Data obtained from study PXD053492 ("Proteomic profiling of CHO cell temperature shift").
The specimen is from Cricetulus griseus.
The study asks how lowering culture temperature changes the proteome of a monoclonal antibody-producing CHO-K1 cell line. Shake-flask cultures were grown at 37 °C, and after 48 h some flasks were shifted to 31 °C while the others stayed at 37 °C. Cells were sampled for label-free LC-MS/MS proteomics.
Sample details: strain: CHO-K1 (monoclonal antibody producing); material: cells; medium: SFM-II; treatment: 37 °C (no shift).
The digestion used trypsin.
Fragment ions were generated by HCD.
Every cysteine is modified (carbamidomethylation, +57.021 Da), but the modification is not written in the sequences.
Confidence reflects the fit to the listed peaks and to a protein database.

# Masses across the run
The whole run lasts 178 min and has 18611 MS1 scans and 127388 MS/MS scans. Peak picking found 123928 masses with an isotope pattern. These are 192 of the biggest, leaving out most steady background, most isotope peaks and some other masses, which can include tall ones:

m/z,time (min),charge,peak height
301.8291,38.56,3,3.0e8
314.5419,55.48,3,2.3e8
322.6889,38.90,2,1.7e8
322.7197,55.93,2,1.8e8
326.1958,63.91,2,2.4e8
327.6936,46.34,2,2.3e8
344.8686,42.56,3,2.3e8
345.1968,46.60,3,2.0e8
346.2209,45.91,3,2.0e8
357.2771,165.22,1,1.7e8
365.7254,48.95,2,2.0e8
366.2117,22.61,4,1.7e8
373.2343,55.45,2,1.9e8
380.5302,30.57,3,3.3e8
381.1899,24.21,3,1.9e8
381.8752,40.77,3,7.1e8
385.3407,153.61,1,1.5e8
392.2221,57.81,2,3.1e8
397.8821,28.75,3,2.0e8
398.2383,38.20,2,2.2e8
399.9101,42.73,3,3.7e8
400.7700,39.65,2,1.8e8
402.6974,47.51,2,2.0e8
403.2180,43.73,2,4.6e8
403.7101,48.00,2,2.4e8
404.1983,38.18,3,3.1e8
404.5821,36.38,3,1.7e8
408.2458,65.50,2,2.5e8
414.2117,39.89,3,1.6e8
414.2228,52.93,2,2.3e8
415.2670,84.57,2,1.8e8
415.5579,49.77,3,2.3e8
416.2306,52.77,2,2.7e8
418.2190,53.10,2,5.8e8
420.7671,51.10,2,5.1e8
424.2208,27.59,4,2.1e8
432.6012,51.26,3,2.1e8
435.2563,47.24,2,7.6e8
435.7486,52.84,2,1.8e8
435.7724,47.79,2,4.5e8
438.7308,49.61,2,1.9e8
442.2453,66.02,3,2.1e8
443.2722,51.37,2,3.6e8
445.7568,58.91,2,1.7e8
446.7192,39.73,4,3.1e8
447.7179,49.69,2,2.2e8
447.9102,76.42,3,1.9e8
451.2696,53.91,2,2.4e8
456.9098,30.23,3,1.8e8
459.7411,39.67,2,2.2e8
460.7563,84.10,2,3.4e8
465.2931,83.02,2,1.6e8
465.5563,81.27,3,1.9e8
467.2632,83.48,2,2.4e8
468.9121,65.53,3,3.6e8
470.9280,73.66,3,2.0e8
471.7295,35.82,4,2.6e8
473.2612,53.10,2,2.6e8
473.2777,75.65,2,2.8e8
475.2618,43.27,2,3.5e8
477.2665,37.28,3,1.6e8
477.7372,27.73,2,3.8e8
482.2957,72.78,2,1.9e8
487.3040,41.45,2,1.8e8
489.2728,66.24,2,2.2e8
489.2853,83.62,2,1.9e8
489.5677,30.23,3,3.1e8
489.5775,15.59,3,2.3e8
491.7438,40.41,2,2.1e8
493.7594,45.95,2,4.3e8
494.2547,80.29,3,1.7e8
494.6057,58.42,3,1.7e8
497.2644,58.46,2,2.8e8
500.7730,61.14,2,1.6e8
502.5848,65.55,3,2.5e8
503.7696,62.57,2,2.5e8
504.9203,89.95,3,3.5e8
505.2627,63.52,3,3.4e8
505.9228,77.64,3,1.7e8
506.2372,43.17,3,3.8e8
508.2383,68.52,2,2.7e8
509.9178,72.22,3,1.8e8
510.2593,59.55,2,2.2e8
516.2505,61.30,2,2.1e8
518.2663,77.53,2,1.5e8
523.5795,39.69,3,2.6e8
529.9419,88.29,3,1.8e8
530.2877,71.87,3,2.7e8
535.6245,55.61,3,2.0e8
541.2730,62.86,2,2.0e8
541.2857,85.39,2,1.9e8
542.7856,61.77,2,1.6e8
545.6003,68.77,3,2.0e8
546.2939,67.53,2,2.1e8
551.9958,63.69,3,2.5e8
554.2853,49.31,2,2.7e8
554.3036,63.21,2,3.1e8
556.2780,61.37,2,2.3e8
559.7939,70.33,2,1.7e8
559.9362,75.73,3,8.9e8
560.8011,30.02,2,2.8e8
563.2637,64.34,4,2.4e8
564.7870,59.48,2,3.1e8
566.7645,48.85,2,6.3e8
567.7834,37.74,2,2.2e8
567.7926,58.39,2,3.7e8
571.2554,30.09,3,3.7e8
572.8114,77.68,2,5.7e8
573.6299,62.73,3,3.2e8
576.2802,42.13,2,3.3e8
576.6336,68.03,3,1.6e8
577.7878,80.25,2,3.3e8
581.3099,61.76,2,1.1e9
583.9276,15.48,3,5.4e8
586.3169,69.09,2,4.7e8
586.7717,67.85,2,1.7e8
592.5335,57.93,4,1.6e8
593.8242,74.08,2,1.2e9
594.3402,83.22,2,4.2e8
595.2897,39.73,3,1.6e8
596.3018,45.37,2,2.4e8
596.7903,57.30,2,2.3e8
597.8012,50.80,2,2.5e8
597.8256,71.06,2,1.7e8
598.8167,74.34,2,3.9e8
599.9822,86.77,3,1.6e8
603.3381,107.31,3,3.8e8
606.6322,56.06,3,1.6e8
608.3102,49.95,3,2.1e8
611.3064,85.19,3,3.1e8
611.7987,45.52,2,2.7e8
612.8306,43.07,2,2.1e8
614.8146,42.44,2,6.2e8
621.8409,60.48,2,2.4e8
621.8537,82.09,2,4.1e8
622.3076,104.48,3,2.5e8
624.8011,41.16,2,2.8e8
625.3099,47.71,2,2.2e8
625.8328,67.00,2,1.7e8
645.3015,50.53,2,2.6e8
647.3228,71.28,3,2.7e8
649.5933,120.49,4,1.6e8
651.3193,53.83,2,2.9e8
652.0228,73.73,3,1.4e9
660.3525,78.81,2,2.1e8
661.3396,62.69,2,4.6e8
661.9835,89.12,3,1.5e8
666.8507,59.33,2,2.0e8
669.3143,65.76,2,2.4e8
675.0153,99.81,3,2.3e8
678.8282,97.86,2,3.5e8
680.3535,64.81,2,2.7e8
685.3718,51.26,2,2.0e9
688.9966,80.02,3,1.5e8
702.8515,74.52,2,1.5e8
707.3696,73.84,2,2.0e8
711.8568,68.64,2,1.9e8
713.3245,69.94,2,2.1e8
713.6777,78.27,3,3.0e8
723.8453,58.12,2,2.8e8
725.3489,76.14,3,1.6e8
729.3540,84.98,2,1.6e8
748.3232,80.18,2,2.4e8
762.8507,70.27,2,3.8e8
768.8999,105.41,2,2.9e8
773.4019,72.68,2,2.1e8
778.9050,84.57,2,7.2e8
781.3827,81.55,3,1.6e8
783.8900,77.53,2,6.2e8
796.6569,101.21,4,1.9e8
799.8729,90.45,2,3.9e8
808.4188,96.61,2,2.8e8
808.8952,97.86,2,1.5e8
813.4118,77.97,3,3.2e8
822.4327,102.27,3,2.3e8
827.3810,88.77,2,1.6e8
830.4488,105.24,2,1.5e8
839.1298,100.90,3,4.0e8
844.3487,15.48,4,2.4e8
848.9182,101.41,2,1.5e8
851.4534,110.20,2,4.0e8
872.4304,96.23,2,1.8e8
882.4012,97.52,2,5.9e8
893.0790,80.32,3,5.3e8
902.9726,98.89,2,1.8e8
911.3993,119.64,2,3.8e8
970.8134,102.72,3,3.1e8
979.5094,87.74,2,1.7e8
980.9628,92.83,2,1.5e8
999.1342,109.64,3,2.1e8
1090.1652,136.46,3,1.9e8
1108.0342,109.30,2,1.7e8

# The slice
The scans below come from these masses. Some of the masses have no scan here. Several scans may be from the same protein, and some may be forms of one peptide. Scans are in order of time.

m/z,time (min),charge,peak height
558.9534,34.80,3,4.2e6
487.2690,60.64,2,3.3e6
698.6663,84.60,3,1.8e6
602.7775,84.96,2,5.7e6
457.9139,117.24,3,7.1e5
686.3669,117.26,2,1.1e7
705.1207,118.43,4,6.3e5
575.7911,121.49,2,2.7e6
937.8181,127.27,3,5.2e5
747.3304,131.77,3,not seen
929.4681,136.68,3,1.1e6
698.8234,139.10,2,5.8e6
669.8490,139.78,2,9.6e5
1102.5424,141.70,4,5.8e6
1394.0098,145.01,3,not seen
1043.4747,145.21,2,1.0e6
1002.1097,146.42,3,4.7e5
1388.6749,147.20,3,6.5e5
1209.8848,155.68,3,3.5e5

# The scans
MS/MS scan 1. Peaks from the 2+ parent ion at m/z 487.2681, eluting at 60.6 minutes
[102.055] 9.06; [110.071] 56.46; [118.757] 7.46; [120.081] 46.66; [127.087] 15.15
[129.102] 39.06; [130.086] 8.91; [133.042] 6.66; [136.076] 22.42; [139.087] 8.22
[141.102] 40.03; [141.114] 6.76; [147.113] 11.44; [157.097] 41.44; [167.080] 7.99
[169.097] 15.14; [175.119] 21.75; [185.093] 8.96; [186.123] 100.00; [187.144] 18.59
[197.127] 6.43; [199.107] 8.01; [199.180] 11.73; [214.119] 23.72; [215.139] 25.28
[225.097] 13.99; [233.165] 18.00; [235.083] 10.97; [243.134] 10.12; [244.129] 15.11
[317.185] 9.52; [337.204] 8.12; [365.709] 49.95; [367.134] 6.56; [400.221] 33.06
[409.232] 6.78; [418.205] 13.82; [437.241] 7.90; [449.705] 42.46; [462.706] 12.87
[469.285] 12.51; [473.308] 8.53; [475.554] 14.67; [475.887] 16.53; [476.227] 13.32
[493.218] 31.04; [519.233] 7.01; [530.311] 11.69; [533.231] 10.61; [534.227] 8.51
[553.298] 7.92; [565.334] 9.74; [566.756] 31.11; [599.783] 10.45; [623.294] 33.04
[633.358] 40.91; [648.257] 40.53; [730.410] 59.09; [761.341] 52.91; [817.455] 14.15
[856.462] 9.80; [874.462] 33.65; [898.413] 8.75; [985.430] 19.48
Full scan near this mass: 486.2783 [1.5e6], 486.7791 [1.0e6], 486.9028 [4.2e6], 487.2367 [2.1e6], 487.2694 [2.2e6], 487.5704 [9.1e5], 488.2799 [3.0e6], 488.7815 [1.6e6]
Candidates: no reliable match
Several fragments fit a peptide of similar m/z: NVLFSHLDDNER [z=3] - y(1) 175.119, b(2) 214.119, y(3) 418.205, y(4) 533.231, y(5) 648.257, y(6) 761.341, y(8) 985.430

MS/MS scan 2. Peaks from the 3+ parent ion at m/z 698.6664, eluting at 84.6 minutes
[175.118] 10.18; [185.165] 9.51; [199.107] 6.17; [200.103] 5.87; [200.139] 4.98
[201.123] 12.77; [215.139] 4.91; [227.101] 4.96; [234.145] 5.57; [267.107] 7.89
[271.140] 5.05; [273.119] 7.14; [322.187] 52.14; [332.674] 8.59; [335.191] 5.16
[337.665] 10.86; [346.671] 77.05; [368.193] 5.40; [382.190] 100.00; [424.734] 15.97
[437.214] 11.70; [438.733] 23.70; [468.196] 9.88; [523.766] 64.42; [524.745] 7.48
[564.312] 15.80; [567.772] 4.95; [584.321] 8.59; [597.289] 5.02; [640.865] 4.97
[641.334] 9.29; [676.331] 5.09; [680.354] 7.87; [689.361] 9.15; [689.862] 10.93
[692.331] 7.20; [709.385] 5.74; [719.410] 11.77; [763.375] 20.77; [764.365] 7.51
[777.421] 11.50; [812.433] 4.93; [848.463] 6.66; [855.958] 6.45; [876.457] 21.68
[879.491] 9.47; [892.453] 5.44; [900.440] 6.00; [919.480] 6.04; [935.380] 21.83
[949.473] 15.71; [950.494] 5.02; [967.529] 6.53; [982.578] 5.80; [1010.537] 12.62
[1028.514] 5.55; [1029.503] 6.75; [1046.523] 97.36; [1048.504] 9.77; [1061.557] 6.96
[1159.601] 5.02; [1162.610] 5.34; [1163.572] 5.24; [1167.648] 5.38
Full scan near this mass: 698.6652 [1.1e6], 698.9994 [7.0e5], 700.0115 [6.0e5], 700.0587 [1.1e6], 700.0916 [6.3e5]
Candidates:
- Q[+0.9840]GTGSLSESSIPSVSDTSTPR, probability 65%
- QGTGSLSESSIPSVSDTSTPR at M+1, probability 20%
Source protein: Voltage-dependent R-type calcium channel subunit alpha (Cacna1e, A0A9J7H258)
Fragment annotation under the best match:
[175.118] 10.18 y(1); [185.165] 9.51 n/a; [199.107] 6.17 n/a; [200.103] 5.87 n/a; [200.139] 4.98 n/a
[201.123] 12.77 n/a; [215.139] 4.91 n/a; [227.101] 4.96 n/a; [234.145] 5.57 n/a; [267.107] 7.89 n/a
[271.140] 5.05 n/a; [273.119] 7.14 n/a; [322.187] 52.14 n/a; [332.674] 8.59 n/a; [335.191] 5.16 n/a
[337.665] 10.86 n/a; [346.671] 77.05 n/a; [368.193] 5.40 n/a; [382.190] 100.00 y(7)++; [424.734] 15.97 n/a
[437.214] 11.70 n/a; [438.733] 23.70 n/a; [468.196] 9.88 n/a; [523.766] 64.42 y(10)++; [524.745] 7.48 n/a
[564.312] 15.80 n/a; [567.772] 4.95 n/a; [584.321] 8.59 n/a; [597.289] 5.02 n/a; [640.865] 4.97 n/a
[641.334] 9.29 n/a; [676.331] 5.09 y(6); [680.354] 7.87 n/a; [689.361] 9.15 n/a; [689.862] 10.93 n/a
[692.331] 7.20 n/a; [709.385] 5.74 n/a; [719.410] 11.77 n/a; [763.375] 20.77 y(7); [764.365] 7.51 n/a
[777.421] 11.50 n/a; [812.433] 4.93 n/a; [848.463] 6.66 n/a; [855.958] 6.45 n/a; [876.457] 21.68 n/a
[879.491] 9.47 n/a; [892.453] 5.44 n/a; [900.440] 6.00 n/a; [919.480] 6.04 n/a; [935.380] 21.83 b(10)
[949.473] 15.71 y(9); [950.494] 5.02 n/a; [967.529] 6.53 n/a; [982.578] 5.80 n/a; [1010.537] 12.62 n/a
[1028.514] 5.55 y(10)-H2O; [1029.503] 6.75 y(10)-NH3; [1046.523] 97.36 y(10); [1048.504] 9.77 b(11); [1061.557] 6.96 n/a
[1159.601] 5.02 y(11); [1162.610] 5.34 n/a; [1163.572] 5.24 n/a; [1167.648] 5.38 n/a

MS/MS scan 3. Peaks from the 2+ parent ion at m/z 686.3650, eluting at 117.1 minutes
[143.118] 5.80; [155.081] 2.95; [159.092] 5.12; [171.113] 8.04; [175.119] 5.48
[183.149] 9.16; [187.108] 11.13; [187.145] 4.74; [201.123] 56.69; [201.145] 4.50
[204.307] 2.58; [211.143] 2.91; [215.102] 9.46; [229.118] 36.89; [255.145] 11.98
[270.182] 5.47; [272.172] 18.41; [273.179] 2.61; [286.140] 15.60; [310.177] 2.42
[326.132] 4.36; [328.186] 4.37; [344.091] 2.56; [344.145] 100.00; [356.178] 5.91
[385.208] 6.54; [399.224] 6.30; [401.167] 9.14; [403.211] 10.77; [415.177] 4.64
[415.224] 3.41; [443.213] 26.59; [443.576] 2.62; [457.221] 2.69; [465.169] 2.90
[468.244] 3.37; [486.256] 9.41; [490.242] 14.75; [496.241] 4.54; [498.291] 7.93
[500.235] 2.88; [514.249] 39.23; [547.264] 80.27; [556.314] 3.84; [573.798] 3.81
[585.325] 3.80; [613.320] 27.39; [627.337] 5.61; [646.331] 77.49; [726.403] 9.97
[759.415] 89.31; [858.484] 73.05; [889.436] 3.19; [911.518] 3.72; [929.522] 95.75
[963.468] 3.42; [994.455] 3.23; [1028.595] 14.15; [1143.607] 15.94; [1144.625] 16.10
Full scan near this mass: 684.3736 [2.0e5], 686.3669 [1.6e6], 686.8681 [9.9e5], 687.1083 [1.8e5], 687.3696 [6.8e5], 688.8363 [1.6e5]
Candidates:
- DLDVAVLVGSMPR, probability 99%
Source protein: Malate dehydrogenase (Mdh1, G3HDQ2)
Fragment annotation:
[143.118] 5.80 internal VA-CO; [155.081] 2.95 n/a; [159.092] 5.12 n/a; [171.113] 8.04 internal VA; [175.119] 5.48 y(1)
[183.149] 9.16 n/a; [187.108] 11.13 internal DV-CO; [187.145] 4.74 n/a; [201.123] 56.69 a(2); [201.145] 4.50 n/a
[204.307] 2.58 n/a; [211.143] 2.91 n/a; [215.102] 9.46 internal DV; [229.118] 36.89 b(2); [255.145] 11.98 y(2)-NH3
[270.182] 5.47 internal VAV; [272.172] 18.41 y(2); [273.179] 2.61 n/a; [286.140] 15.60 internal DVA; [310.177] 2.42 n/a
[326.132] 4.36 b(3)-H2O; [328.186] 4.37 internal LDV; [344.091] 2.56 n/a; [344.145] 100.00 b(3); [356.178] 5.91 n/a
[385.208] 6.54 internal DVAV; [399.224] 6.30 internal LDVA; [401.167] 9.14 n/a; [403.211] 10.77 y(3); [415.177] 4.64 n/a
[415.224] 3.41 n/a; [443.213] 26.59 b(4); [443.576] 2.62 n/a; [457.221] 2.69 n/a; [465.169] 2.90 n/a
[468.244] 3.37 n/a; [486.256] 9.41 a(5); [490.242] 14.75 y(4); [496.241] 4.54 b(5)-H2O; [498.291] 7.93 n/a
[500.235] 2.88 n/a; [514.249] 39.23 b(5); [547.264] 80.27 y(5); [556.314] 3.84 n/a; [573.798] 3.81 n/a
[585.325] 3.80 a(6); [613.320] 27.39 b(6); [627.337] 5.61 n/a; [646.331] 77.49 y(6); [726.403] 9.97 b(7)
[759.415] 89.31 y(7); [858.484] 73.05 y(8); [889.436] 3.19 n/a; [911.518] 3.72 y(9)-H2O; [929.522] 95.75 y(9)
[963.468] 3.42 n/a; [994.455] 3.23 n/a; [1028.595] 14.15 y(10); [1143.607] 15.94 y(11); [1144.625] 16.10 n/a

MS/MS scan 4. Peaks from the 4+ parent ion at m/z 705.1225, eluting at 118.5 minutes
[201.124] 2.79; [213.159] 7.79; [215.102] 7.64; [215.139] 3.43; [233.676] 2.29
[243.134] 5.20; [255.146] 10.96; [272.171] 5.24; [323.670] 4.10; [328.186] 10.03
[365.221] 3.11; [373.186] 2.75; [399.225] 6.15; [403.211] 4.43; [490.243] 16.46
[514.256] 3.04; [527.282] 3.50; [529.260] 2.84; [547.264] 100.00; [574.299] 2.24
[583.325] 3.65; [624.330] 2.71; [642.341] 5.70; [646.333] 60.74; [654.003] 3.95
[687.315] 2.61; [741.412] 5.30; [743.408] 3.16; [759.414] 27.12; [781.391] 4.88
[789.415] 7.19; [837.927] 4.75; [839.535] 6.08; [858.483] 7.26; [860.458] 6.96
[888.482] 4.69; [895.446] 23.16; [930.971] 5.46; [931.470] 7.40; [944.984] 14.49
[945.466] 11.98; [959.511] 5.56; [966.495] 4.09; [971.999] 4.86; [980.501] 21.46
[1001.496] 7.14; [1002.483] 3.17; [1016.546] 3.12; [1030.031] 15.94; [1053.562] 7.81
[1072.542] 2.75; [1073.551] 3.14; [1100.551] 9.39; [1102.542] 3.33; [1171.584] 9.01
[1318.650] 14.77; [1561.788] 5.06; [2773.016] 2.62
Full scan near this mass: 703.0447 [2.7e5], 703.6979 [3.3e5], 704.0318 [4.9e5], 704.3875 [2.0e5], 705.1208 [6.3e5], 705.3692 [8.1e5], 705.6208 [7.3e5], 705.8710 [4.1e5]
Against scan 3, this peptide measures about 1445.75 Da heavier. Recurring here: that scan's y(2), y(3), y(4), y(5), y(6), y(7) and y(8).
Candidates:
- DVIATDKEEVAFKDLDVAVLVGSMPR, probability 99%
Source protein: Malate dehydrogenase (Mdh1, G3HDQ2)
Fragment annotation:
[201.124] 2.79 n/a; [213.159] 7.79 internal VI; [215.102] 7.64 b(2); [215.139] 3.43 n/a; [233.676] 2.29 n/a
[243.134] 5.20 n/a; [255.146] 10.96 y(2)-NH3; [272.171] 5.24 y(2); [323.670] 4.10 y(6)++; [328.186] 10.03 b(3)
[365.221] 3.11 n/a; [373.186] 2.75 n/a; [399.225] 6.15 b(4); [403.211] 4.43 y(3); [490.243] 16.46 y(4)
[514.256] 3.04 n/a; [527.282] 3.50 n/a; [529.260] 2.84 y(5)-H2O; [547.264] 100.00 y(5); [574.299] 2.24 n/a
[583.325] 3.65 n/a; [624.330] 2.71 n/a; [642.341] 5.70 n/a; [646.333] 60.74 y(6); [654.003] 3.95 b(18)+++
[687.315] 2.61 n/a; [741.412] 5.30 y(7)-H2O; [743.408] 3.16 n/a; [759.414] 27.12 y(7); [781.391] 4.88 b(14)++
[789.415] 7.19 n/a; [837.927] 4.75 b(15)++; [839.535] 6.08 n/a; [858.483] 7.26 y(8); [860.458] 6.96 n/a
[888.482] 4.69 n/a; [895.446] 23.16 b(16)++; [930.971] 5.46 n/a; [931.470] 7.40 n/a; [944.984] 14.49 b(17)++
[945.466] 11.98 n/a; [959.511] 5.56 n/a; [966.495] 4.09 n/a; [971.999] 4.86 n/a; [980.501] 21.46 b(18)++
[1001.496] 7.14 n/a; [1002.483] 3.17 n/a; [1016.546] 3.12 n/a; [1030.031] 15.94 b(19)++; [1053.562] 7.81 n/a
[1072.542] 2.75 n/a; [1073.551] 3.14 n/a; [1100.551] 9.39 b(10); [1102.542] 3.33 n/a; [1171.584] 9.01 b(11)
[1318.650] 14.77 b(12); [1561.788] 5.06 b(14); [2773.016] 2.62 n/a

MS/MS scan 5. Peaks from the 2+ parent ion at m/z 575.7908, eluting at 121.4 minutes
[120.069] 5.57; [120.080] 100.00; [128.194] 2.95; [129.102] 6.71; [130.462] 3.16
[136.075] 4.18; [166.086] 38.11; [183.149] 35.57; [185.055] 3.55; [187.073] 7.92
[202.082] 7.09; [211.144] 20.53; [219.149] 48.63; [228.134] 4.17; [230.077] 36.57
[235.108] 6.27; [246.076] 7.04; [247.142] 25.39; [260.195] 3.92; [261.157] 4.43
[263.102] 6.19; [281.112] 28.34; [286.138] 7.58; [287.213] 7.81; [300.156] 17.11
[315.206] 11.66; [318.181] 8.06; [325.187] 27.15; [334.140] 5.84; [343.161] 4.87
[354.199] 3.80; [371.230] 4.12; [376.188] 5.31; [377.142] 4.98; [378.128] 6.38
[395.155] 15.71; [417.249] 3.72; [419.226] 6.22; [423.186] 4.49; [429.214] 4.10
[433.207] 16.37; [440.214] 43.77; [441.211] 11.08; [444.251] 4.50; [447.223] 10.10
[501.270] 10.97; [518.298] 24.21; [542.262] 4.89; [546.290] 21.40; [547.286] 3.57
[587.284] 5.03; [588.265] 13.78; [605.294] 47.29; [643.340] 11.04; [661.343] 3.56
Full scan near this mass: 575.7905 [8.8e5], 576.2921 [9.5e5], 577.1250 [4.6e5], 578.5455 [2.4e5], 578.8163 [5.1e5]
Candidates:
- FVEGLPINDF, probability 99%
Source protein: Malate dehydrogenase (Mdh1, G3HDQ2)
Fragment annotation:
[120.069] 5.57 n/a; [120.080] 100.00 Imm-F; [128.194] 2.95 n/a; [129.102] 6.71 n/a; [130.462] 3.16 n/a
[136.075] 4.18 n/a; [166.086] 38.11 y(1); [183.149] 35.57 internal LP-CO; [185.055] 3.55 n/a; [187.073] 7.92 internal EG
[202.082] 7.09 internal ND-CO; [211.144] 20.53 internal LP; [219.149] 48.63 a(2); [228.134] 4.17 internal IN; [230.077] 36.57 internal ND
[235.108] 6.27 n/a; [246.076] 7.04 n/a; [247.142] 25.39 b(2); [260.195] 3.92 n/a; [261.157] 4.43 n/a
[263.102] 6.19 y(2)-H2O; [281.112] 28.34 y(2); [286.138] 7.58 internal VEG; [287.213] 7.81 n/a; [300.156] 17.11 internal EGL
[315.206] 11.66 n/a; [318.181] 8.06 n/a; [325.187] 27.15 internal PIN; [334.140] 5.84 n/a; [343.161] 4.87 internal IND
[354.199] 3.80 n/a; [371.230] 4.12 n/a; [376.188] 5.31 b(3); [377.142] 4.98 y(3)-H2O; [378.128] 6.38 y(3)-NH3
[395.155] 15.71 y(3); [417.249] 3.72 n/a; [419.226] 6.22 n/a; [423.186] 4.49 n/a; [429.214] 4.10 n/a
[433.207] 16.37 b(4); [440.214] 43.77 internal PIND; [441.211] 11.08 n/a; [444.251] 4.50 n/a; [447.223] 10.10 n/a
[501.270] 10.97 n/a; [518.298] 24.21 a(5); [542.262] 4.89 n/a; [546.290] 21.40 b(5); [547.286] 3.57 n/a
[587.284] 5.03 y(5)-H2O; [588.265] 13.78 y(5)-NH3; [605.294] 47.29 y(5); [643.340] 11.04 b(6); [661.343] 3.56 n/a

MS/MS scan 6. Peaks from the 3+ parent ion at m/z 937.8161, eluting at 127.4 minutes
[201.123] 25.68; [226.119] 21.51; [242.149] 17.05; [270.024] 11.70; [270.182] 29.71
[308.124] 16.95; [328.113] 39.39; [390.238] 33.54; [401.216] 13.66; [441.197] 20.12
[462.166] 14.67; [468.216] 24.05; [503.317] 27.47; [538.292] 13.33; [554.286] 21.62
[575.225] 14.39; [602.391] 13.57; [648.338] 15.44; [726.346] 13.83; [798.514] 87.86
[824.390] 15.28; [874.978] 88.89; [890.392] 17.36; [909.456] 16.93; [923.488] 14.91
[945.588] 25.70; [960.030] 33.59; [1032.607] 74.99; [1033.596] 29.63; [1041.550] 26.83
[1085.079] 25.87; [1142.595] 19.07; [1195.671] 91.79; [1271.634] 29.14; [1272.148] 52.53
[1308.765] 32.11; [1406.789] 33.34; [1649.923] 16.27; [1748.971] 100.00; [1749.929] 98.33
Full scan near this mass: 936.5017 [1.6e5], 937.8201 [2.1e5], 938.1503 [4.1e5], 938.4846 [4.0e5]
Candidates:
- GVISDGNSYGIPDDLLYSFPVVIKDK, probability 99%
Source protein: Malate dehydrogenase (Mdh1, G3HDQ2)
Fragment annotation:
[201.123] 25.68 internal IS; [226.119] 21.51 n/a; [242.149] 17.05 n/a; [270.024] 11.70 n/a; [270.182] 29.71 b(3)
[308.124] 16.95 internal SYG; [328.113] 39.39 internal PDD; [390.238] 33.54 y(3); [401.216] 13.66 n/a; [441.197] 20.12 internal IPDD
[462.166] 14.67 n/a; [468.216] 24.05 n/a; [503.317] 27.47 y(4); [538.292] 13.33 n/a; [554.286] 21.62 internal PDDLL
[575.225] 14.39 n/a; [602.391] 13.57 y(5); [648.338] 15.44 n/a; [726.346] 13.83 n/a; [798.514] 87.86 y(7)
[824.390] 15.28 n/a; [874.978] 88.89 y(15)++; [890.392] 17.36 n/a; [909.456] 16.93 n/a; [923.488] 14.91 n/a
[945.588] 25.70 y(8); [960.030] 33.59 y(17)++; [1032.607] 74.99 y(9); [1033.596] 29.63 n/a; [1041.550] 26.83 y(18)++
[1085.079] 25.87 y(19)++; [1142.595] 19.07 n/a; [1195.671] 91.79 y(10); [1271.634] 29.14 y(23)++; [1272.148] 52.53 n/a
[1308.765] 32.11 y(11); [1406.789] 33.34 n/a; [1649.923] 16.27 n/a; [1748.971] 100.00 y(15); [1749.929] 98.33 n/a

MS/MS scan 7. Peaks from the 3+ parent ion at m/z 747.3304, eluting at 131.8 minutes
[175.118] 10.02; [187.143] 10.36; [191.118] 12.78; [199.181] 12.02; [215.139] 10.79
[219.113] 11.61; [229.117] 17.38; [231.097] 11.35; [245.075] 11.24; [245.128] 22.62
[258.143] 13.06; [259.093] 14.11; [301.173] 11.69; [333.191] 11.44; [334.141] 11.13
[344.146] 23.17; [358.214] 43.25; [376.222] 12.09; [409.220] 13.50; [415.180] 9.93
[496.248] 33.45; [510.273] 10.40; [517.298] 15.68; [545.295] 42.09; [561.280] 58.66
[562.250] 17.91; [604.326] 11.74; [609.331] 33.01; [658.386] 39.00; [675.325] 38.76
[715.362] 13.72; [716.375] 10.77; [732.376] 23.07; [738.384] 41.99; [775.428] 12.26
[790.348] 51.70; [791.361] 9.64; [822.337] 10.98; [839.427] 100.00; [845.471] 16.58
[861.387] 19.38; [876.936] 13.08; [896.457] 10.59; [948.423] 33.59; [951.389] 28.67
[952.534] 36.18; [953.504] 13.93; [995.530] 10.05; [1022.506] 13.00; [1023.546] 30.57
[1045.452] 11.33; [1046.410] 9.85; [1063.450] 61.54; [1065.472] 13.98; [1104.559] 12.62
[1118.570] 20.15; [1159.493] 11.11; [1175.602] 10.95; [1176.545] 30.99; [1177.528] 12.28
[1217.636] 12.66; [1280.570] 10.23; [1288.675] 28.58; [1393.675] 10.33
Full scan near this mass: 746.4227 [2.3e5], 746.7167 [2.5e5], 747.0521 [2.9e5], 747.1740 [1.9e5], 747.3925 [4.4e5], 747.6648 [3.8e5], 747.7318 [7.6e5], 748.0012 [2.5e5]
Candidates:
- FADEVMEEILDSADNPMTGR, probability 99%
Source protein: DNA-directed RNA polymerase (I79_009193, G3HF40)
Fragment annotation:
[175.118] 10.02 y(1); [187.143] 10.36 n/a; [191.118] 12.78 a(2); [199.181] 12.02 n/a; [215.139] 10.79 n/a
[219.113] 11.61 b(2); [229.117] 17.38 n/a; [231.097] 11.35 n/a; [245.075] 11.24 n/a; [245.128] 22.62 n/a
[258.143] 13.06 n/a; [259.093] 14.11 n/a; [301.173] 11.69 n/a; [333.191] 11.44 y(3); [334.141] 11.13 b(3)
[344.146] 23.17 internal DEV; [358.214] 43.25 n/a; [376.222] 12.09 n/a; [409.220] 13.50 n/a; [415.180] 9.93 internal ADEV
[496.248] 33.45 n/a; [510.273] 10.40 n/a; [517.298] 15.68 n/a; [545.295] 42.09 n/a; [561.280] 58.66 y(5)
[562.250] 17.91 b(5); [604.326] 11.74 n/a; [609.331] 33.01 n/a; [658.386] 39.00 n/a; [675.325] 38.76 y(6)
[715.362] 13.72 n/a; [716.375] 10.77 n/a; [732.376] 23.07 n/a; [738.384] 41.99 n/a; [775.428] 12.26 n/a
[790.348] 51.70 y(7); [791.361] 9.64 n/a; [822.337] 10.98 b(7); [839.427] 100.00 n/a; [845.471] 16.58 n/a
[861.387] 19.38 y(8); [876.936] 13.08 n/a; [896.457] 10.59 n/a; [948.423] 33.59 y(9); [951.389] 28.67 b(8)
[952.534] 36.18 n/a; [953.504] 13.93 n/a; [995.530] 10.05 n/a; [1022.506] 13.00 n/a; [1023.546] 30.57 n/a
[1045.452] 11.33 y(10)-H2O; [1046.410] 9.85 y(10)-NH3; [1063.450] 61.54 y(10); [1065.472] 13.98 n/a; [1104.559] 12.62 n/a
[1118.570] 20.15 n/a; [1159.493] 11.11 y(11)-NH3; [1175.602] 10.95 n/a; [1176.545] 30.99 y(11); [1177.528] 12.28 b(10)
[1217.636] 12.66 n/a; [1280.570] 10.23 n/a; [1288.675] 28.58 n/a; [1393.675] 10.33 n/a
Probably co-isolated: AKDFSLILDDVAITELSFSR [z=3] - y(3) 409.220, y(6) 738.384, y(7) 839.427, y(9) 1023.546, b(10) 1118.570, b(11) 1217.636, b(12) 1288.675

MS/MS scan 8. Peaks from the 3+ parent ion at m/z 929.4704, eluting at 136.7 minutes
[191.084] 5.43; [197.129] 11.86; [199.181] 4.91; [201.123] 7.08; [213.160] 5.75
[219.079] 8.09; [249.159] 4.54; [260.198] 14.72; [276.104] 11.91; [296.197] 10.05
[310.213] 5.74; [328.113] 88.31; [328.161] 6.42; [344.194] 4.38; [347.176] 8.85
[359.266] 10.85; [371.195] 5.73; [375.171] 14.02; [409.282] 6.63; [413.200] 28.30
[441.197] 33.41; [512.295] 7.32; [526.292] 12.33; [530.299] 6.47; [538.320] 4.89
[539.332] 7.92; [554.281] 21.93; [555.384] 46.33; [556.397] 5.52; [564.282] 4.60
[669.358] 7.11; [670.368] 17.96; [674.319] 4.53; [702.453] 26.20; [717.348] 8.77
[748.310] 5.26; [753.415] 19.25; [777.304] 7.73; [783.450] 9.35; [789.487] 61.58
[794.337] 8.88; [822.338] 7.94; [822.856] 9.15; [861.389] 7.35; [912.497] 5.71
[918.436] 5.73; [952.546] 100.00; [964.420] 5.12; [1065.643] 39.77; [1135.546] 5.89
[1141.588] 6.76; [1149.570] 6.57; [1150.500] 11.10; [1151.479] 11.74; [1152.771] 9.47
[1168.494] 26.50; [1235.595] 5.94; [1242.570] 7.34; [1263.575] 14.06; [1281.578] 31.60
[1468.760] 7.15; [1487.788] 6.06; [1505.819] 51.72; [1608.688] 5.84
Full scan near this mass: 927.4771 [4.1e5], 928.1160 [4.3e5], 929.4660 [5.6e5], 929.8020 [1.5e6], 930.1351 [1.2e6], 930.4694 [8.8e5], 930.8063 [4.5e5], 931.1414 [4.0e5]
Candidates:
- SMGVISDGNSYGIPDDLLYSFPVVIK, probability 99%
Source protein: Malate dehydrogenase (Mdh1, G3HDQ2)
Fragment annotation:
[191.084] 5.43 a(2); [197.129] 11.86 internal PV; [199.181] 4.91 n/a; [201.123] 7.08 internal IS; [213.160] 5.75 internal VI
[219.079] 8.09 b(2); [249.159] 4.54 n/a; [260.198] 14.72 y(2); [276.104] 11.91 b(3); [296.197] 10.05 internal PVV
[310.213] 5.74 n/a; [328.113] 88.31 internal PDD; [328.161] 6.42 n/a; [344.194] 4.38 internal FPV; [347.176] 8.85 a(4)
[359.266] 10.85 y(3); [371.195] 5.73 n/a; [375.171] 14.02 b(4); [409.282] 6.63 internal PVVI; [413.200] 28.30 n/a
[441.197] 33.41 internal IPDD; [512.295] 7.32 n/a; [526.292] 12.33 n/a; [530.299] 6.47 n/a; [538.320] 4.89 n/a
[539.332] 7.92 n/a; [554.281] 21.93 internal PDDLL; [555.384] 46.33 y(5); [556.397] 5.52 n/a; [564.282] 4.60 n/a
[669.358] 7.11 n/a; [670.368] 17.96 n/a; [674.319] 4.53 n/a; [702.453] 26.20 y(6); [717.348] 8.77 internal PDDLLY
[748.310] 5.26 n/a; [753.415] 19.25 y(13)++; [777.304] 7.73 n/a; [783.450] 9.35 n/a; [789.487] 61.58 y(7)
[794.337] 8.88 n/a; [822.338] 7.94 n/a; [822.856] 9.15 n/a; [861.389] 7.35 b(9); [912.497] 5.71 n/a
[918.436] 5.73 n/a; [952.546] 100.00 y(8); [964.420] 5.12 n/a; [1065.643] 39.77 y(9); [1135.546] 5.89 n/a
[1141.588] 6.76 n/a; [1149.570] 6.57 n/a; [1150.500] 11.10 b(12)-H2O; [1151.479] 11.74 b(12)-NH3; [1152.771] 9.47 n/a
[1168.494] 26.50 b(12); [1235.595] 5.94 n/a; [1242.570] 7.34 n/a; [1263.575] 14.06 b(13)-H2O; [1281.578] 31.60 b(13)
[1468.760] 7.15 n/a; [1487.788] 6.06 y(13)-H2O; [1505.819] 51.72 y(13); [1608.688] 5.84 b(16)

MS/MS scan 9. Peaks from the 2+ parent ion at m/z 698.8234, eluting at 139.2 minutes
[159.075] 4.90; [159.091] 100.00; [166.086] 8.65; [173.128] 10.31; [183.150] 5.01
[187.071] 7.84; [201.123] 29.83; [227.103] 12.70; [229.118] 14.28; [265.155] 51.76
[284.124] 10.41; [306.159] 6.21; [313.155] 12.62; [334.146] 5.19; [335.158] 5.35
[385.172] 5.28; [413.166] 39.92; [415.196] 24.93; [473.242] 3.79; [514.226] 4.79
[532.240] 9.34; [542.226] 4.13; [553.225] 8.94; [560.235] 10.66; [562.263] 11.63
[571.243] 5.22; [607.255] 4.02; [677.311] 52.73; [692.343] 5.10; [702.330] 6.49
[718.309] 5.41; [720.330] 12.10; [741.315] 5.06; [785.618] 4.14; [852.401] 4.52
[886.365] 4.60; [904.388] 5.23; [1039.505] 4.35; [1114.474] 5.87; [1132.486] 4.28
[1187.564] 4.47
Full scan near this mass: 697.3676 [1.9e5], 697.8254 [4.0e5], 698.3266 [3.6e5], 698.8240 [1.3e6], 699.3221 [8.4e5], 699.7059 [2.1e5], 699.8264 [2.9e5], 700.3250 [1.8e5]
Candidates:
- DIWFGTPEGEFV, probability 80%
Source protein: Malate dehydrogenase (Mdh1, G3HDQ2), if the peptide is right
Fragment annotation:
[159.075] 4.90 internal GT; [159.091] 100.00 Imm-W; [166.086] 8.65 n/a; [173.128] 10.31 n/a; [183.150] 5.01 n/a
[187.071] 7.84 internal EG; [201.123] 29.83 a(2); [227.103] 12.70 internal PE; [229.118] 14.28 b(2); [265.155] 51.76 y(2)
[284.124] 10.41 internal PEG; [306.159] 6.21 n/a; [313.155] 12.62 n/a; [334.146] 5.19 n/a; [335.158] 5.35 n/a
[385.172] 5.28 internal GTPE; [413.166] 39.92 internal PEGE; [415.196] 24.93 b(3); [473.242] 3.79 n/a; [514.226] 4.79 n/a
[532.240] 9.34 n/a; [542.226] 4.13 n/a; [553.225] 8.94 n/a; [560.235] 10.66 internal PEGEF; [562.263] 11.63 b(4)
[571.243] 5.22 n/a; [607.255] 4.02 n/a; [677.311] 52.73 y(6); [692.343] 5.10 n/a; [702.330] 6.49 b(6)-H2O
[718.309] 5.41 n/a; [720.330] 12.10 b(6); [741.315] 5.06 n/a; [785.618] 4.14 n/a; [852.401] 4.52 n/a
[886.365] 4.60 n/a; [904.388] 5.23 n/a; [1039.505] 4.35 n/a; [1114.474] 5.87 b(10)-H2O; [1132.486] 4.28 b(10)
[1187.564] 4.47 n/a

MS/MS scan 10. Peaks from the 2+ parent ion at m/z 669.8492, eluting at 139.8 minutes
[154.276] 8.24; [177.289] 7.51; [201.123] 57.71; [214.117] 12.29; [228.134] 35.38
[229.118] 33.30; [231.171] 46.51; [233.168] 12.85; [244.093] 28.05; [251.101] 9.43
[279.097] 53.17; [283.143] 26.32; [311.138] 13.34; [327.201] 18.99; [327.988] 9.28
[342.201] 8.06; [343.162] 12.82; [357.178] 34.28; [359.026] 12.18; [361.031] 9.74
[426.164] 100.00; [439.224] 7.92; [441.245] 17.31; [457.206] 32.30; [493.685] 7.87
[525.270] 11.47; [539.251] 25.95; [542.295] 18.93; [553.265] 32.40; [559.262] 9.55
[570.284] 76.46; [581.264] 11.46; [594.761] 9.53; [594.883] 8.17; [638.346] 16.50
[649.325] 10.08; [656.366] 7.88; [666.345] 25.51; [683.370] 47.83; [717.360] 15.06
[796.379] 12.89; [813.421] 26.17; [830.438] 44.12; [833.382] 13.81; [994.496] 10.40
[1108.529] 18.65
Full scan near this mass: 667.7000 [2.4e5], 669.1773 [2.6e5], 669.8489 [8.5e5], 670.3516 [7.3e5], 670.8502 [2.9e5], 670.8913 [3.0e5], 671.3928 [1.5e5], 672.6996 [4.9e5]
Candidates:
- INVNEIFYDLV, probability 99%
Source protein: small monomeric GTPase (Rap1b, G3GY22)
Fragment annotation:
[154.276] 8.24 n/a; [177.289] 7.51 n/a; [201.123] 57.71 n/a; [214.117] 12.29 n/a; [228.134] 35.38 b(2)
[229.118] 33.30 n/a; [231.171] 46.51 y(2); [233.168] 12.85 n/a; [244.093] 28.05 n/a; [251.101] 9.43 n/a
[279.097] 53.17 n/a; [283.143] 26.32 n/a; [311.138] 13.34 n/a; [327.201] 18.99 b(3); [327.988] 9.28 n/a
[342.201] 8.06 n/a; [343.162] 12.82 internal VNE; [357.178] 34.28 internal NEI; [359.026] 12.18 n/a; [361.031] 9.74 n/a
[426.164] 100.00 internal FYD; [439.224] 7.92 n/a; [441.245] 17.31 b(4); [457.206] 32.30 internal NVNE; [493.685] 7.87 n/a
[525.270] 11.47 n/a; [539.251] 25.95 internal IFYD; [542.295] 18.93 a(5); [553.265] 32.40 b(5)-NH3; [559.262] 9.55 n/a
[570.284] 76.46 b(5); [581.264] 11.46 n/a; [594.761] 9.53 n/a; [594.883] 8.17 n/a; [638.346] 16.50 n/a
[649.325] 10.08 n/a; [656.366] 7.88 n/a; [666.345] 25.51 b(6)-NH3; [683.370] 47.83 b(6); [717.360] 15.06 n/a
[796.379] 12.89 n/a; [813.421] 26.17 n/a; [830.438] 44.12 b(7); [833.382] 13.81 n/a; [994.496] 10.40 n/a
[1108.529] 18.65 b(9)

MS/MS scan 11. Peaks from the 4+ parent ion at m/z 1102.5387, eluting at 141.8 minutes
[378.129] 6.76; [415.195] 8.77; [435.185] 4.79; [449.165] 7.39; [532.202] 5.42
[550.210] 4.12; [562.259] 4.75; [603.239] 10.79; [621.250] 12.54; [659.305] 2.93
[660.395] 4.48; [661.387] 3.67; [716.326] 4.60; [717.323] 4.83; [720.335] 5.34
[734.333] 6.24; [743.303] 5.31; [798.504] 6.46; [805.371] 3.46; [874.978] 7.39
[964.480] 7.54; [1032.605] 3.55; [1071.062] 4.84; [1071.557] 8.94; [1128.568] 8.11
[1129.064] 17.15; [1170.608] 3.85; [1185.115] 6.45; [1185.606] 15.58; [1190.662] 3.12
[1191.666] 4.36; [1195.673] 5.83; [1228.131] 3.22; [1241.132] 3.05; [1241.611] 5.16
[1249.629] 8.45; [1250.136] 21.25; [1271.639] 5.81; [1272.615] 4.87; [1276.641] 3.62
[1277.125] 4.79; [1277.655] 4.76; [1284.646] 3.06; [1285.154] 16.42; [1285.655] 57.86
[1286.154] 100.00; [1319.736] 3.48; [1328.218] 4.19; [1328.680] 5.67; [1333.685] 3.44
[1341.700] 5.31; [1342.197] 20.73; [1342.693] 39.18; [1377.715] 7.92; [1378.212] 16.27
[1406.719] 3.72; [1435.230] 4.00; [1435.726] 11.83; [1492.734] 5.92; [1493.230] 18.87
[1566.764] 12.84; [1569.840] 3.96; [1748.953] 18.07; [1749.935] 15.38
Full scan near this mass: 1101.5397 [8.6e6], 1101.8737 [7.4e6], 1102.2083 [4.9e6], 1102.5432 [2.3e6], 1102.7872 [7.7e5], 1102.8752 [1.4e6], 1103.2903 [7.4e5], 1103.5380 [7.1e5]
Compared with scan 6, this peptide measures about 1595.70 Da heavier. Recurring here: scan 6's y(7), y(9), y(10), y(15), y(15)++ and y(23)++.
Candidates:
- DIWFGTPEGEFVSMGVISDGNSYGIPDDLLYSFPVVIKDK, probability 90%
Source protein: Malate dehydrogenase (Mdh1, G3HDQ2)
Fragment annotation:
[378.129] 6.76 n/a; [415.195] 8.77 b(3); [435.185] 4.79 n/a; [449.165] 7.39 n/a; [532.202] 5.42 n/a
[550.210] 4.12 n/a; [562.259] 4.75 b(4); [603.239] 10.79 n/a; [621.250] 12.54 n/a; [659.305] 2.93 n/a
[660.395] 4.48 n/a; [661.387] 3.67 n/a; [716.326] 4.60 n/a; [717.323] 4.83 n/a; [720.335] 5.34 b(6)
[734.333] 6.24 n/a; [743.303] 5.31 n/a; [798.504] 6.46 y(7); [805.371] 3.46 n/a; [874.978] 7.39 y(15)++
[964.480] 7.54 n/a; [1032.605] 3.55 y(9); [1071.062] 4.84 n/a; [1071.557] 8.94 n/a; [1128.568] 8.11 n/a
[1129.064] 17.15 n/a; [1170.608] 3.85 y(21)++; [1185.115] 6.45 n/a; [1185.606] 15.58 n/a; [1190.662] 3.12 n/a
[1191.666] 4.36 n/a; [1195.673] 5.83 y(10); [1228.131] 3.22 y(22)++; [1241.132] 3.05 n/a; [1241.611] 5.16 n/a
[1249.629] 8.45 n/a; [1250.136] 21.25 n/a; [1271.639] 5.81 y(23)++; [1272.615] 4.87 n/a; [1276.641] 3.62 n/a
[1277.125] 4.79 n/a; [1277.655] 4.76 n/a; [1284.646] 3.06 n/a; [1285.154] 16.42 n/a; [1285.655] 57.86 n/a
[1286.154] 100.00 n/a; [1319.736] 3.48 n/a; [1328.218] 4.19 n/a; [1328.680] 5.67 n/a; [1333.685] 3.44 n/a
[1341.700] 5.31 n/a; [1342.197] 20.73 n/a; [1342.693] 39.18 n/a; [1377.715] 7.92 y(25)++; [1378.212] 16.27 y(25)++ iso1
[1406.719] 3.72 n/a; [1435.230] 4.00 n/a; [1435.726] 11.83 n/a; [1492.734] 5.92 n/a; [1493.230] 18.87 n/a
[1566.764] 12.84 n/a; [1569.840] 3.96 n/a; [1748.953] 18.07 y(15); [1749.935] 15.38 n/a
Probably co-isolated: TAFDDAIAELDTLNEDSYKDSTLIMQLLR [z=3] - b(4) 435.185, b(5) 550.210, b(6) 621.250, b(7) 734.333, b(8) 805.371

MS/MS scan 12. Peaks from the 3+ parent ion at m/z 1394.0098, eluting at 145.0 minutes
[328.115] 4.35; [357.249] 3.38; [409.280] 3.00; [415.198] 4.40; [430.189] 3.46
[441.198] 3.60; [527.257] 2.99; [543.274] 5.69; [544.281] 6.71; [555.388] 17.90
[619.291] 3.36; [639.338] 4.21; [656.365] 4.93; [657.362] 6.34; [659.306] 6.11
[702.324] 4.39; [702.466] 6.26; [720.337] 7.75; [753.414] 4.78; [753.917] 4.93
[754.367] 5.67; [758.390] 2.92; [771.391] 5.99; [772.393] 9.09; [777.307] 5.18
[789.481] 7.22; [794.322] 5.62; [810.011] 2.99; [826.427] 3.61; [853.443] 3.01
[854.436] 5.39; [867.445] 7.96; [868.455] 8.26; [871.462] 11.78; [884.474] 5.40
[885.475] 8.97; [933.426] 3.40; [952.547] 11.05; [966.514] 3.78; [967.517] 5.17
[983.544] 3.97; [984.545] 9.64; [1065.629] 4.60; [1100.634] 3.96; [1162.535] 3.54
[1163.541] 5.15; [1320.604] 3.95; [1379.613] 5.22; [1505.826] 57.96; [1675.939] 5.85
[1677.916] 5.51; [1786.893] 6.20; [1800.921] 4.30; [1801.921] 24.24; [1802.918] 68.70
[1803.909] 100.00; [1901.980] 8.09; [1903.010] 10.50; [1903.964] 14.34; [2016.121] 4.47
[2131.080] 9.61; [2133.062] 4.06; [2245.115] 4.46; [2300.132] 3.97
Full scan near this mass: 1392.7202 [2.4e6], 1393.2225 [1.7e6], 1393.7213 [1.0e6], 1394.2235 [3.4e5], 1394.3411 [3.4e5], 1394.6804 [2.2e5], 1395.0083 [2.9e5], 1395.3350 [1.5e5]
Compared with scan 8, the neutral mass is about 1393.62 Da heavier. The peaks in common include that scan's y(5), y(6), y(7), y(8), y(9), y(13) and y(13)++.
Candidates:
- DIWFGTPEGEFVSM[+15.9949]GVISDGNSYGIPDDLLYSFPVVIK, probability 90%
Source protein: Malate dehydrogenase (Mdh1, G3HDQ2)
Fragment annotation:
[328.115] 4.35 internal PDD; [357.249] 3.38 n/a; [409.280] 3.00 internal PVVI; [415.198] 4.40 b(3); [430.189] 3.46 n/a
[441.198] 3.60 internal IPDD; [527.257] 2.99 n/a; [543.274] 5.69 n/a; [544.281] 6.71 n/a; [555.388] 17.90 y(5)
[619.291] 3.36 b(5); [639.338] 4.21 n/a; [656.365] 4.93 n/a; [657.362] 6.34 n/a; [659.306] 6.11 internal PEGEFV
[702.324] 4.39 b(6)-H2O; [702.466] 6.26 y(6); [720.337] 7.75 b(6); [753.414] 4.78 y(13)++; [753.917] 4.93 y(13)++ iso1
[754.367] 5.67 n/a; [758.390] 2.92 n/a; [771.391] 5.99 n/a; [772.393] 9.09 n/a; [777.307] 5.18 n/a
[789.481] 7.22 y(7); [794.322] 5.62 n/a; [810.011] 2.99 n/a; [826.427] 3.61 n/a; [853.443] 3.01 n/a
[854.436] 5.39 n/a; [867.445] 7.96 n/a; [868.455] 8.26 n/a; [871.462] 11.78 n/a; [884.474] 5.40 n/a
[885.475] 8.97 n/a; [933.426] 3.40 n/a; [952.547] 11.05 y(8); [966.514] 3.78 n/a; [967.517] 5.17 n/a
[983.544] 3.97 n/a; [984.545] 9.64 n/a; [1065.629] 4.60 y(9); [1100.634] 3.96 n/a; [1162.535] 3.54 n/a
[1163.541] 5.15 n/a; [1320.604] 3.95 n/a; [1379.613] 5.22 n/a; [1505.826] 57.96 y(13); [1675.939] 5.85 y(15)
[1677.916] 5.51 n/a; [1786.893] 6.20 n/a; [1800.921] 4.30 n/a; [1801.921] 24.24 n/a; [1802.918] 68.70 n/a
[1803.909] 100.00 n/a; [1901.980] 8.09 n/a; [1903.010] 10.50 n/a; [1903.964] 14.34 n/a; [2016.121] 4.47 n/a
[2131.080] 9.61 n/a; [2133.062] 4.06 n/a; [2245.115] 4.46 n/a; [2300.132] 3.97 n/a

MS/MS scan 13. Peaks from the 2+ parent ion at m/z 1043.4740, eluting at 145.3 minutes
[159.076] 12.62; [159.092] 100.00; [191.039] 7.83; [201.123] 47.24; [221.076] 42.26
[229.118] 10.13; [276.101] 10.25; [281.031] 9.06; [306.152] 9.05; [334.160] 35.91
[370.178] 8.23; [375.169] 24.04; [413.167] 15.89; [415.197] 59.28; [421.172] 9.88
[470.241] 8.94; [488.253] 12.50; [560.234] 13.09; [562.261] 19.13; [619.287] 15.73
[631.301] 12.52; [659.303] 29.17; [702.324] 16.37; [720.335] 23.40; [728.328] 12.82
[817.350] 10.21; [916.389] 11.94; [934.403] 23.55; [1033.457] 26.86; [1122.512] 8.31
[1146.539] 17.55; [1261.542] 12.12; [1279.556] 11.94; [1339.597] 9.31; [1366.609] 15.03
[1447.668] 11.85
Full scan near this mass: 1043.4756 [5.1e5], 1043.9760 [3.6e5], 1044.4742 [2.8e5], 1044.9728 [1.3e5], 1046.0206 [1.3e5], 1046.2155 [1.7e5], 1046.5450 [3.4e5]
Against scan 11, this peptide measures about 2321.19 Da lighter. Recurring here: that scan's b(3), b(4) and b(6).
Candidates:
- DIWFGTPEGEFVSMGVISD, probability 90%
Source protein: Malate dehydrogenase (Mdh1, G3HDQ2)
Fragment annotation:
[159.076] 12.62 internal GT; [159.092] 100.00 Imm-W; [191.039] 7.83 n/a; [201.123] 47.24 a(2); [221.076] 42.26 y(2)
[229.118] 10.13 b(2); [276.101] 10.25 internal SMG; [281.031] 9.06 n/a; [306.152] 9.05 n/a; [334.160] 35.91 y(3)
[370.178] 8.23 n/a; [375.169] 24.04 internal VSMG; [413.167] 15.89 internal PEGE; [415.197] 59.28 b(3); [421.172] 9.88 n/a
[470.241] 8.94 n/a; [488.253] 12.50 n/a; [560.234] 13.09 internal PEGEF; [562.261] 19.13 b(4); [619.287] 15.73 b(5)
[631.301] 12.52 n/a; [659.303] 29.17 internal PEGEFV; [702.324] 16.37 b(6)-H2O; [720.335] 23.40 b(6); [728.328] 12.82 n/a
[817.350] 10.21 n/a; [916.389] 11.94 n/a; [934.403] 23.55 n/a; [1033.457] 26.86 n/a; [1122.512] 8.31 y(11)-H2O
[1146.539] 17.55 n/a; [1261.542] 12.12 b(11)-H2O; [1279.556] 11.94 b(11); [1339.597] 9.31 n/a; [1366.609] 15.03 y(13)
[1447.668] 11.85 b(13)-H2O

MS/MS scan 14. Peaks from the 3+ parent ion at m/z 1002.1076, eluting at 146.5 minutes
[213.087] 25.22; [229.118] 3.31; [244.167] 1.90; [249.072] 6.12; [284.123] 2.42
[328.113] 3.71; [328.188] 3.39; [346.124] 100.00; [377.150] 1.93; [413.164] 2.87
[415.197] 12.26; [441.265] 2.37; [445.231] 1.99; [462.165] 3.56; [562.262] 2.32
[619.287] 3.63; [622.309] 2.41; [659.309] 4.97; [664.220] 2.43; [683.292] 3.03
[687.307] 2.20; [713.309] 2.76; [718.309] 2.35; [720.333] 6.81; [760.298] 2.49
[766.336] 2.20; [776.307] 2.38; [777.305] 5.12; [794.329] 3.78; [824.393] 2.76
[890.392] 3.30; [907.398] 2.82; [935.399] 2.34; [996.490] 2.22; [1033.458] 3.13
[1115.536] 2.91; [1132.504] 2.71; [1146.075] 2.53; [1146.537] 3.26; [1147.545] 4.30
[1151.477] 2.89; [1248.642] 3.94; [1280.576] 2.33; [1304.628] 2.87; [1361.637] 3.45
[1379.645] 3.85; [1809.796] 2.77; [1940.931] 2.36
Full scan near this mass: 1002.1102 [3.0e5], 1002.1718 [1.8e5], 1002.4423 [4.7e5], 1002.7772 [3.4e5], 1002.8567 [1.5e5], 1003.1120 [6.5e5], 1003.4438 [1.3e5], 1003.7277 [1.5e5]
Against scan 13, this peptide measures about 918.37 Da heavier. The peaks in common include that scan's b(2), b(3), b(4), b(5) and b(6).
Candidates:
- DIWFGTPEGEFVSMGVISDGNSYGIPDD, probability 90%
Source protein: Malate dehydrogenase (Mdh1, G3HDQ2)
Fragment annotation:
[213.087] 25.22 internal PD; [229.118] 3.31 b(2); [244.167] 1.90 n/a; [249.072] 6.12 y(2); [284.123] 2.42 internal PEG
[328.113] 3.71 y(3)-H2O; [328.188] 3.39 n/a; [346.124] 100.00 y(3); [377.150] 1.93 n/a; [413.164] 2.87 internal PEGE
[415.197] 12.26 b(3); [441.265] 2.37 n/a; [445.231] 1.99 n/a; [462.165] 3.56 n/a; [562.262] 2.32 b(4)
[619.287] 3.63 b(5); [622.309] 2.41 n/a; [659.309] 4.97 n/a; [664.220] 2.43 n/a; [683.292] 3.03 n/a
[687.307] 2.20 n/a; [713.309] 2.76 n/a; [718.309] 2.35 n/a; [720.333] 6.81 b(6); [760.298] 2.49 n/a
[766.336] 2.20 n/a; [776.307] 2.38 n/a; [777.305] 5.12 n/a; [794.329] 3.78 n/a; [824.393] 2.76 n/a
[890.392] 3.30 n/a; [907.398] 2.82 n/a; [935.399] 2.34 n/a; [996.490] 2.22 n/a; [1033.458] 3.13 n/a
[1115.536] 2.91 n/a; [1132.504] 2.71 b(10); [1146.075] 2.53 n/a; [1146.537] 3.26 n/a; [1147.545] 4.30 n/a
[1151.477] 2.89 n/a; [1248.642] 3.94 n/a; [1280.576] 2.33 n/a; [1304.628] 2.87 n/a; [1361.637] 3.45 n/a
[1379.645] 3.85 n/a; [1809.796] 2.77 n/a; [1940.931] 2.36 n/a

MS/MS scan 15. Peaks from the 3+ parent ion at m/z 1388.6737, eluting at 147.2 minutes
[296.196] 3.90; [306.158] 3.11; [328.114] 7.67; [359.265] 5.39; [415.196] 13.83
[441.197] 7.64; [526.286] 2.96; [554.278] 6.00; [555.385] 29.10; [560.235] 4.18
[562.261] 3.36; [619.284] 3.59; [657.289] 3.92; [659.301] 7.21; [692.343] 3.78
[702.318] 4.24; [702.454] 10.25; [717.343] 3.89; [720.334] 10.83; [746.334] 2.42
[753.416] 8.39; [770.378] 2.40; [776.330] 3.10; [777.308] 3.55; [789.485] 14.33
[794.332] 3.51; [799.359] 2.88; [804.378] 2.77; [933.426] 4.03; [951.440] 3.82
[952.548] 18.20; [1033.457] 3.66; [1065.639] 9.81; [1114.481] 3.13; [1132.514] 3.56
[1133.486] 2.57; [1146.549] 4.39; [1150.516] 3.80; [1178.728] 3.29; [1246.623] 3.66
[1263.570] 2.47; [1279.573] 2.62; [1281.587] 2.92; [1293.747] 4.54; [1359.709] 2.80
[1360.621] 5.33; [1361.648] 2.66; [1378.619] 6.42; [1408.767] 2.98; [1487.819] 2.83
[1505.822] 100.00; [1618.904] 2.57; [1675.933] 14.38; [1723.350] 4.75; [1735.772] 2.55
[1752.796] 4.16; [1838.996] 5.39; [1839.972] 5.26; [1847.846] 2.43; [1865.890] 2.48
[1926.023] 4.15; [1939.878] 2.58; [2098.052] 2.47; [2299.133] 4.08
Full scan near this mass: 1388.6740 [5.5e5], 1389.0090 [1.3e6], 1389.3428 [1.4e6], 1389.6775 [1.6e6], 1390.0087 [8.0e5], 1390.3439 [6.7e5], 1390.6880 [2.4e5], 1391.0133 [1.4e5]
Against scan 12, the neutral mass is about 16.01 Da lighter. Shared peaks include scan 12's y(5), y(6), y(7), y(8), y(9), y(13), y(13)++ and y(15).
Candidates:
- DIWFGTPEGEFVSMGVISDGNSYGIPDDLLYSFPVVIK, probability 99%
Source protein: Malate dehydrogenase (Mdh1, G3HDQ2)
Fragment annotation:
[296.196] 3.90 internal PVV; [306.158] 3.11 n/a; [328.114] 7.67 internal PDD; [359.265] 5.39 y(3); [415.196] 13.83 b(3)
[441.197] 7.64 internal IPDD; [526.286] 2.96 n/a; [554.278] 6.00 internal PDDLL; [555.385] 29.10 y(5); [560.235] 4.18 internal PEGEF
[562.261] 3.36 b(4); [619.284] 3.59 b(5); [657.289] 3.92 n/a; [659.301] 7.21 internal PEGEFV; [692.343] 3.78 a(6)
[702.318] 4.24 b(6)-H2O; [702.454] 10.25 y(6); [717.343] 3.89 internal PDDLLY; [720.334] 10.83 b(6); [746.334] 2.42 n/a
[753.416] 8.39 y(13)++; [770.378] 2.40 n/a; [776.330] 3.10 n/a; [777.308] 3.55 n/a; [789.485] 14.33 y(7)
[794.332] 3.51 n/a; [799.359] 2.88 n/a; [804.378] 2.77 n/a; [933.426] 4.03 n/a; [951.440] 3.82 n/a
[952.548] 18.20 y(8); [1033.457] 3.66 n/a; [1065.639] 9.81 y(9); [1114.481] 3.13 b(10)-H2O; [1132.514] 3.56 n/a
[1133.486] 2.57 n/a; [1146.549] 4.39 n/a; [1150.516] 3.80 n/a; [1178.728] 3.29 y(10); [1246.623] 3.66 n/a
[1263.570] 2.47 n/a; [1279.573] 2.62 b(11); [1281.587] 2.92 n/a; [1293.747] 4.54 y(11); [1359.709] 2.80 n/a
[1360.621] 5.33 b(12)-H2O; [1361.648] 2.66 n/a; [1378.619] 6.42 b(12); [1408.767] 2.98 y(12); [1487.819] 2.83 y(13)-H2O
[1505.822] 100.00 y(13); [1618.904] 2.57 y(14); [1675.933] 14.38 y(15); [1723.350] 4.75 n/a; [1735.772] 2.55 n/a
[1752.796] 4.16 b(16); [1838.996] 5.39 y(16); [1839.972] 5.26 n/a; [1847.846] 2.43 b(17)-H2O; [1865.890] 2.48 b(17)
[1926.023] 4.15 y(17); [1939.878] 2.58 n/a; [2098.052] 2.47 n/a; [2299.133] 4.08 y(21)

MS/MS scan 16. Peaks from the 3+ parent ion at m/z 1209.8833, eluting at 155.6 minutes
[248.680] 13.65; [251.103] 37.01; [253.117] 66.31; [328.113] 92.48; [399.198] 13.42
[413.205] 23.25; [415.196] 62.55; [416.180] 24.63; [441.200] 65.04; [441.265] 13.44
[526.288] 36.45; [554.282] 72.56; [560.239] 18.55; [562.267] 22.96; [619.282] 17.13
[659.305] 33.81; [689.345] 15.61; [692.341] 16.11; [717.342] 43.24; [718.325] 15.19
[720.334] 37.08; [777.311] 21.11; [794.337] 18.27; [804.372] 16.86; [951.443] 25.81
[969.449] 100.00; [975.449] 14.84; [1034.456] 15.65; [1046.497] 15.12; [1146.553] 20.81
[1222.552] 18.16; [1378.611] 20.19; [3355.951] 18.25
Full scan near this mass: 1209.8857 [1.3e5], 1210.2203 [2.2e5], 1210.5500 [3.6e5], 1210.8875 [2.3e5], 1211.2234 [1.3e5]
Compared with scan 15, this peptide measures about 536.37 Da lighter. Shared peaks include scan 15's b(3), b(4), b(5), b(6) and b(12). Moved by the same mass: scan 15's y(7) to 253.117 (y(2) here), y(8) to 416.180 (y(3) here), y(13) to 969.449 (y(8) here).
Candidates:
- DIWFGTPEGEFVSMGVISDGNSYGIPDDLLYSF, probability 90%
Source protein: Malate dehydrogenase (Mdh1, G3HDQ2)
Fragment annotation:
[248.680] 13.65 n/a; [251.103] 37.01 n/a; [253.117] 66.31 y(2); [328.113] 92.48 internal PDD; [399.198] 13.42 n/a
[413.205] 23.25 n/a; [415.196] 62.55 b(3); [416.180] 24.63 y(3); [441.200] 65.04 n/a; [441.265] 13.44 n/a
[526.288] 36.45 n/a; [554.282] 72.56 internal PDDLL; [560.239] 18.55 n/a; [562.267] 22.96 b(4); [619.282] 17.13 b(5)
[659.305] 33.81 internal PEGEFV; [689.345] 15.61 n/a; [692.341] 16.11 a(6); [717.342] 43.24 internal PDDLLY; [718.325] 15.19 n/a
[720.334] 37.08 b(6); [777.311] 21.11 n/a; [794.337] 18.27 n/a; [804.372] 16.86 n/a; [951.443] 25.81 y(8)-H2O
[969.449] 100.00 y(8); [975.449] 14.84 n/a; [1034.456] 15.65 n/a; [1046.497] 15.12 n/a; [1146.553] 20.81 n/a
[1222.552] 18.16 n/a; [1378.611] 20.19 b(12); [3355.951] 18.25 n/a

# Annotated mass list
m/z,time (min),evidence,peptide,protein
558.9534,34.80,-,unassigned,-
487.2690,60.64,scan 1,unassigned,-
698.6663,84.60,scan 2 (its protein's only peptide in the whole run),Q[+0.9840]GTGSLSESSIPSVSDTSTPR (uncertain),Cacna1e (rests on one peptide)
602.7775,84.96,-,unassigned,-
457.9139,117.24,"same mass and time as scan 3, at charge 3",DLDVAVLVGSMPR,Mdh1
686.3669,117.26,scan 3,DLDVAVLVGSMPR,Mdh1
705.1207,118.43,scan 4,DVIATDKEEVAFKDLDVAVLVGSMPR,Mdh1
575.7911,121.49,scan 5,FVEGLPINDF,Mdh1
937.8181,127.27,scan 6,GVISDGNSYGIPDDLLYSFPVVIKDK,Mdh1
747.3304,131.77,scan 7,FADEVMEEILDSADNPMTGR,DNA-directed RNA polymerase (G3HF40)
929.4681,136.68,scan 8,SMGVISDGNSYGIPDDLLYSFPVVIK,Mdh1
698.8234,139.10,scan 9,DIWFGTPEGEFV (uncertain),"Mdh1, if the peptide is right"
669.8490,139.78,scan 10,INVNEIFYDLV,Rap1b
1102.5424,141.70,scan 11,DIWFGTPEGEFVSMGVISDGNSYGIPDDLLYSFPVVIKDK,Mdh1
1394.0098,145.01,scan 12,DIWFGTPEGEFVSM[+15.9949]GVISDGNSYGIPDDLLYSFPVVIK,Mdh1
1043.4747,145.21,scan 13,DIWFGTPEGEFVSMGVISD,Mdh1
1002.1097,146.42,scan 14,DIWFGTPEGEFVSMGVISDGNSYGIPDD,Mdh1
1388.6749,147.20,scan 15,DIWFGTPEGEFVSMGVISDGNSYGIPDDLLYSFPVVIK,Mdh1
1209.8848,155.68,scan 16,DIWFGTPEGEFVSMGVISDGNSYGIPDDLLYSF,Mdh1

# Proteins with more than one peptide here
- Scans 3, 4, 5, 6, 8, 11, 12, 13, 14, 15 and 16: 10 peptides of Malate dehydrogenase (Mdh1, G3HDQ2). These scans cover residues 67-92, 256-295 and 299-308 of its 334 residues. Scan 9 may belong here too.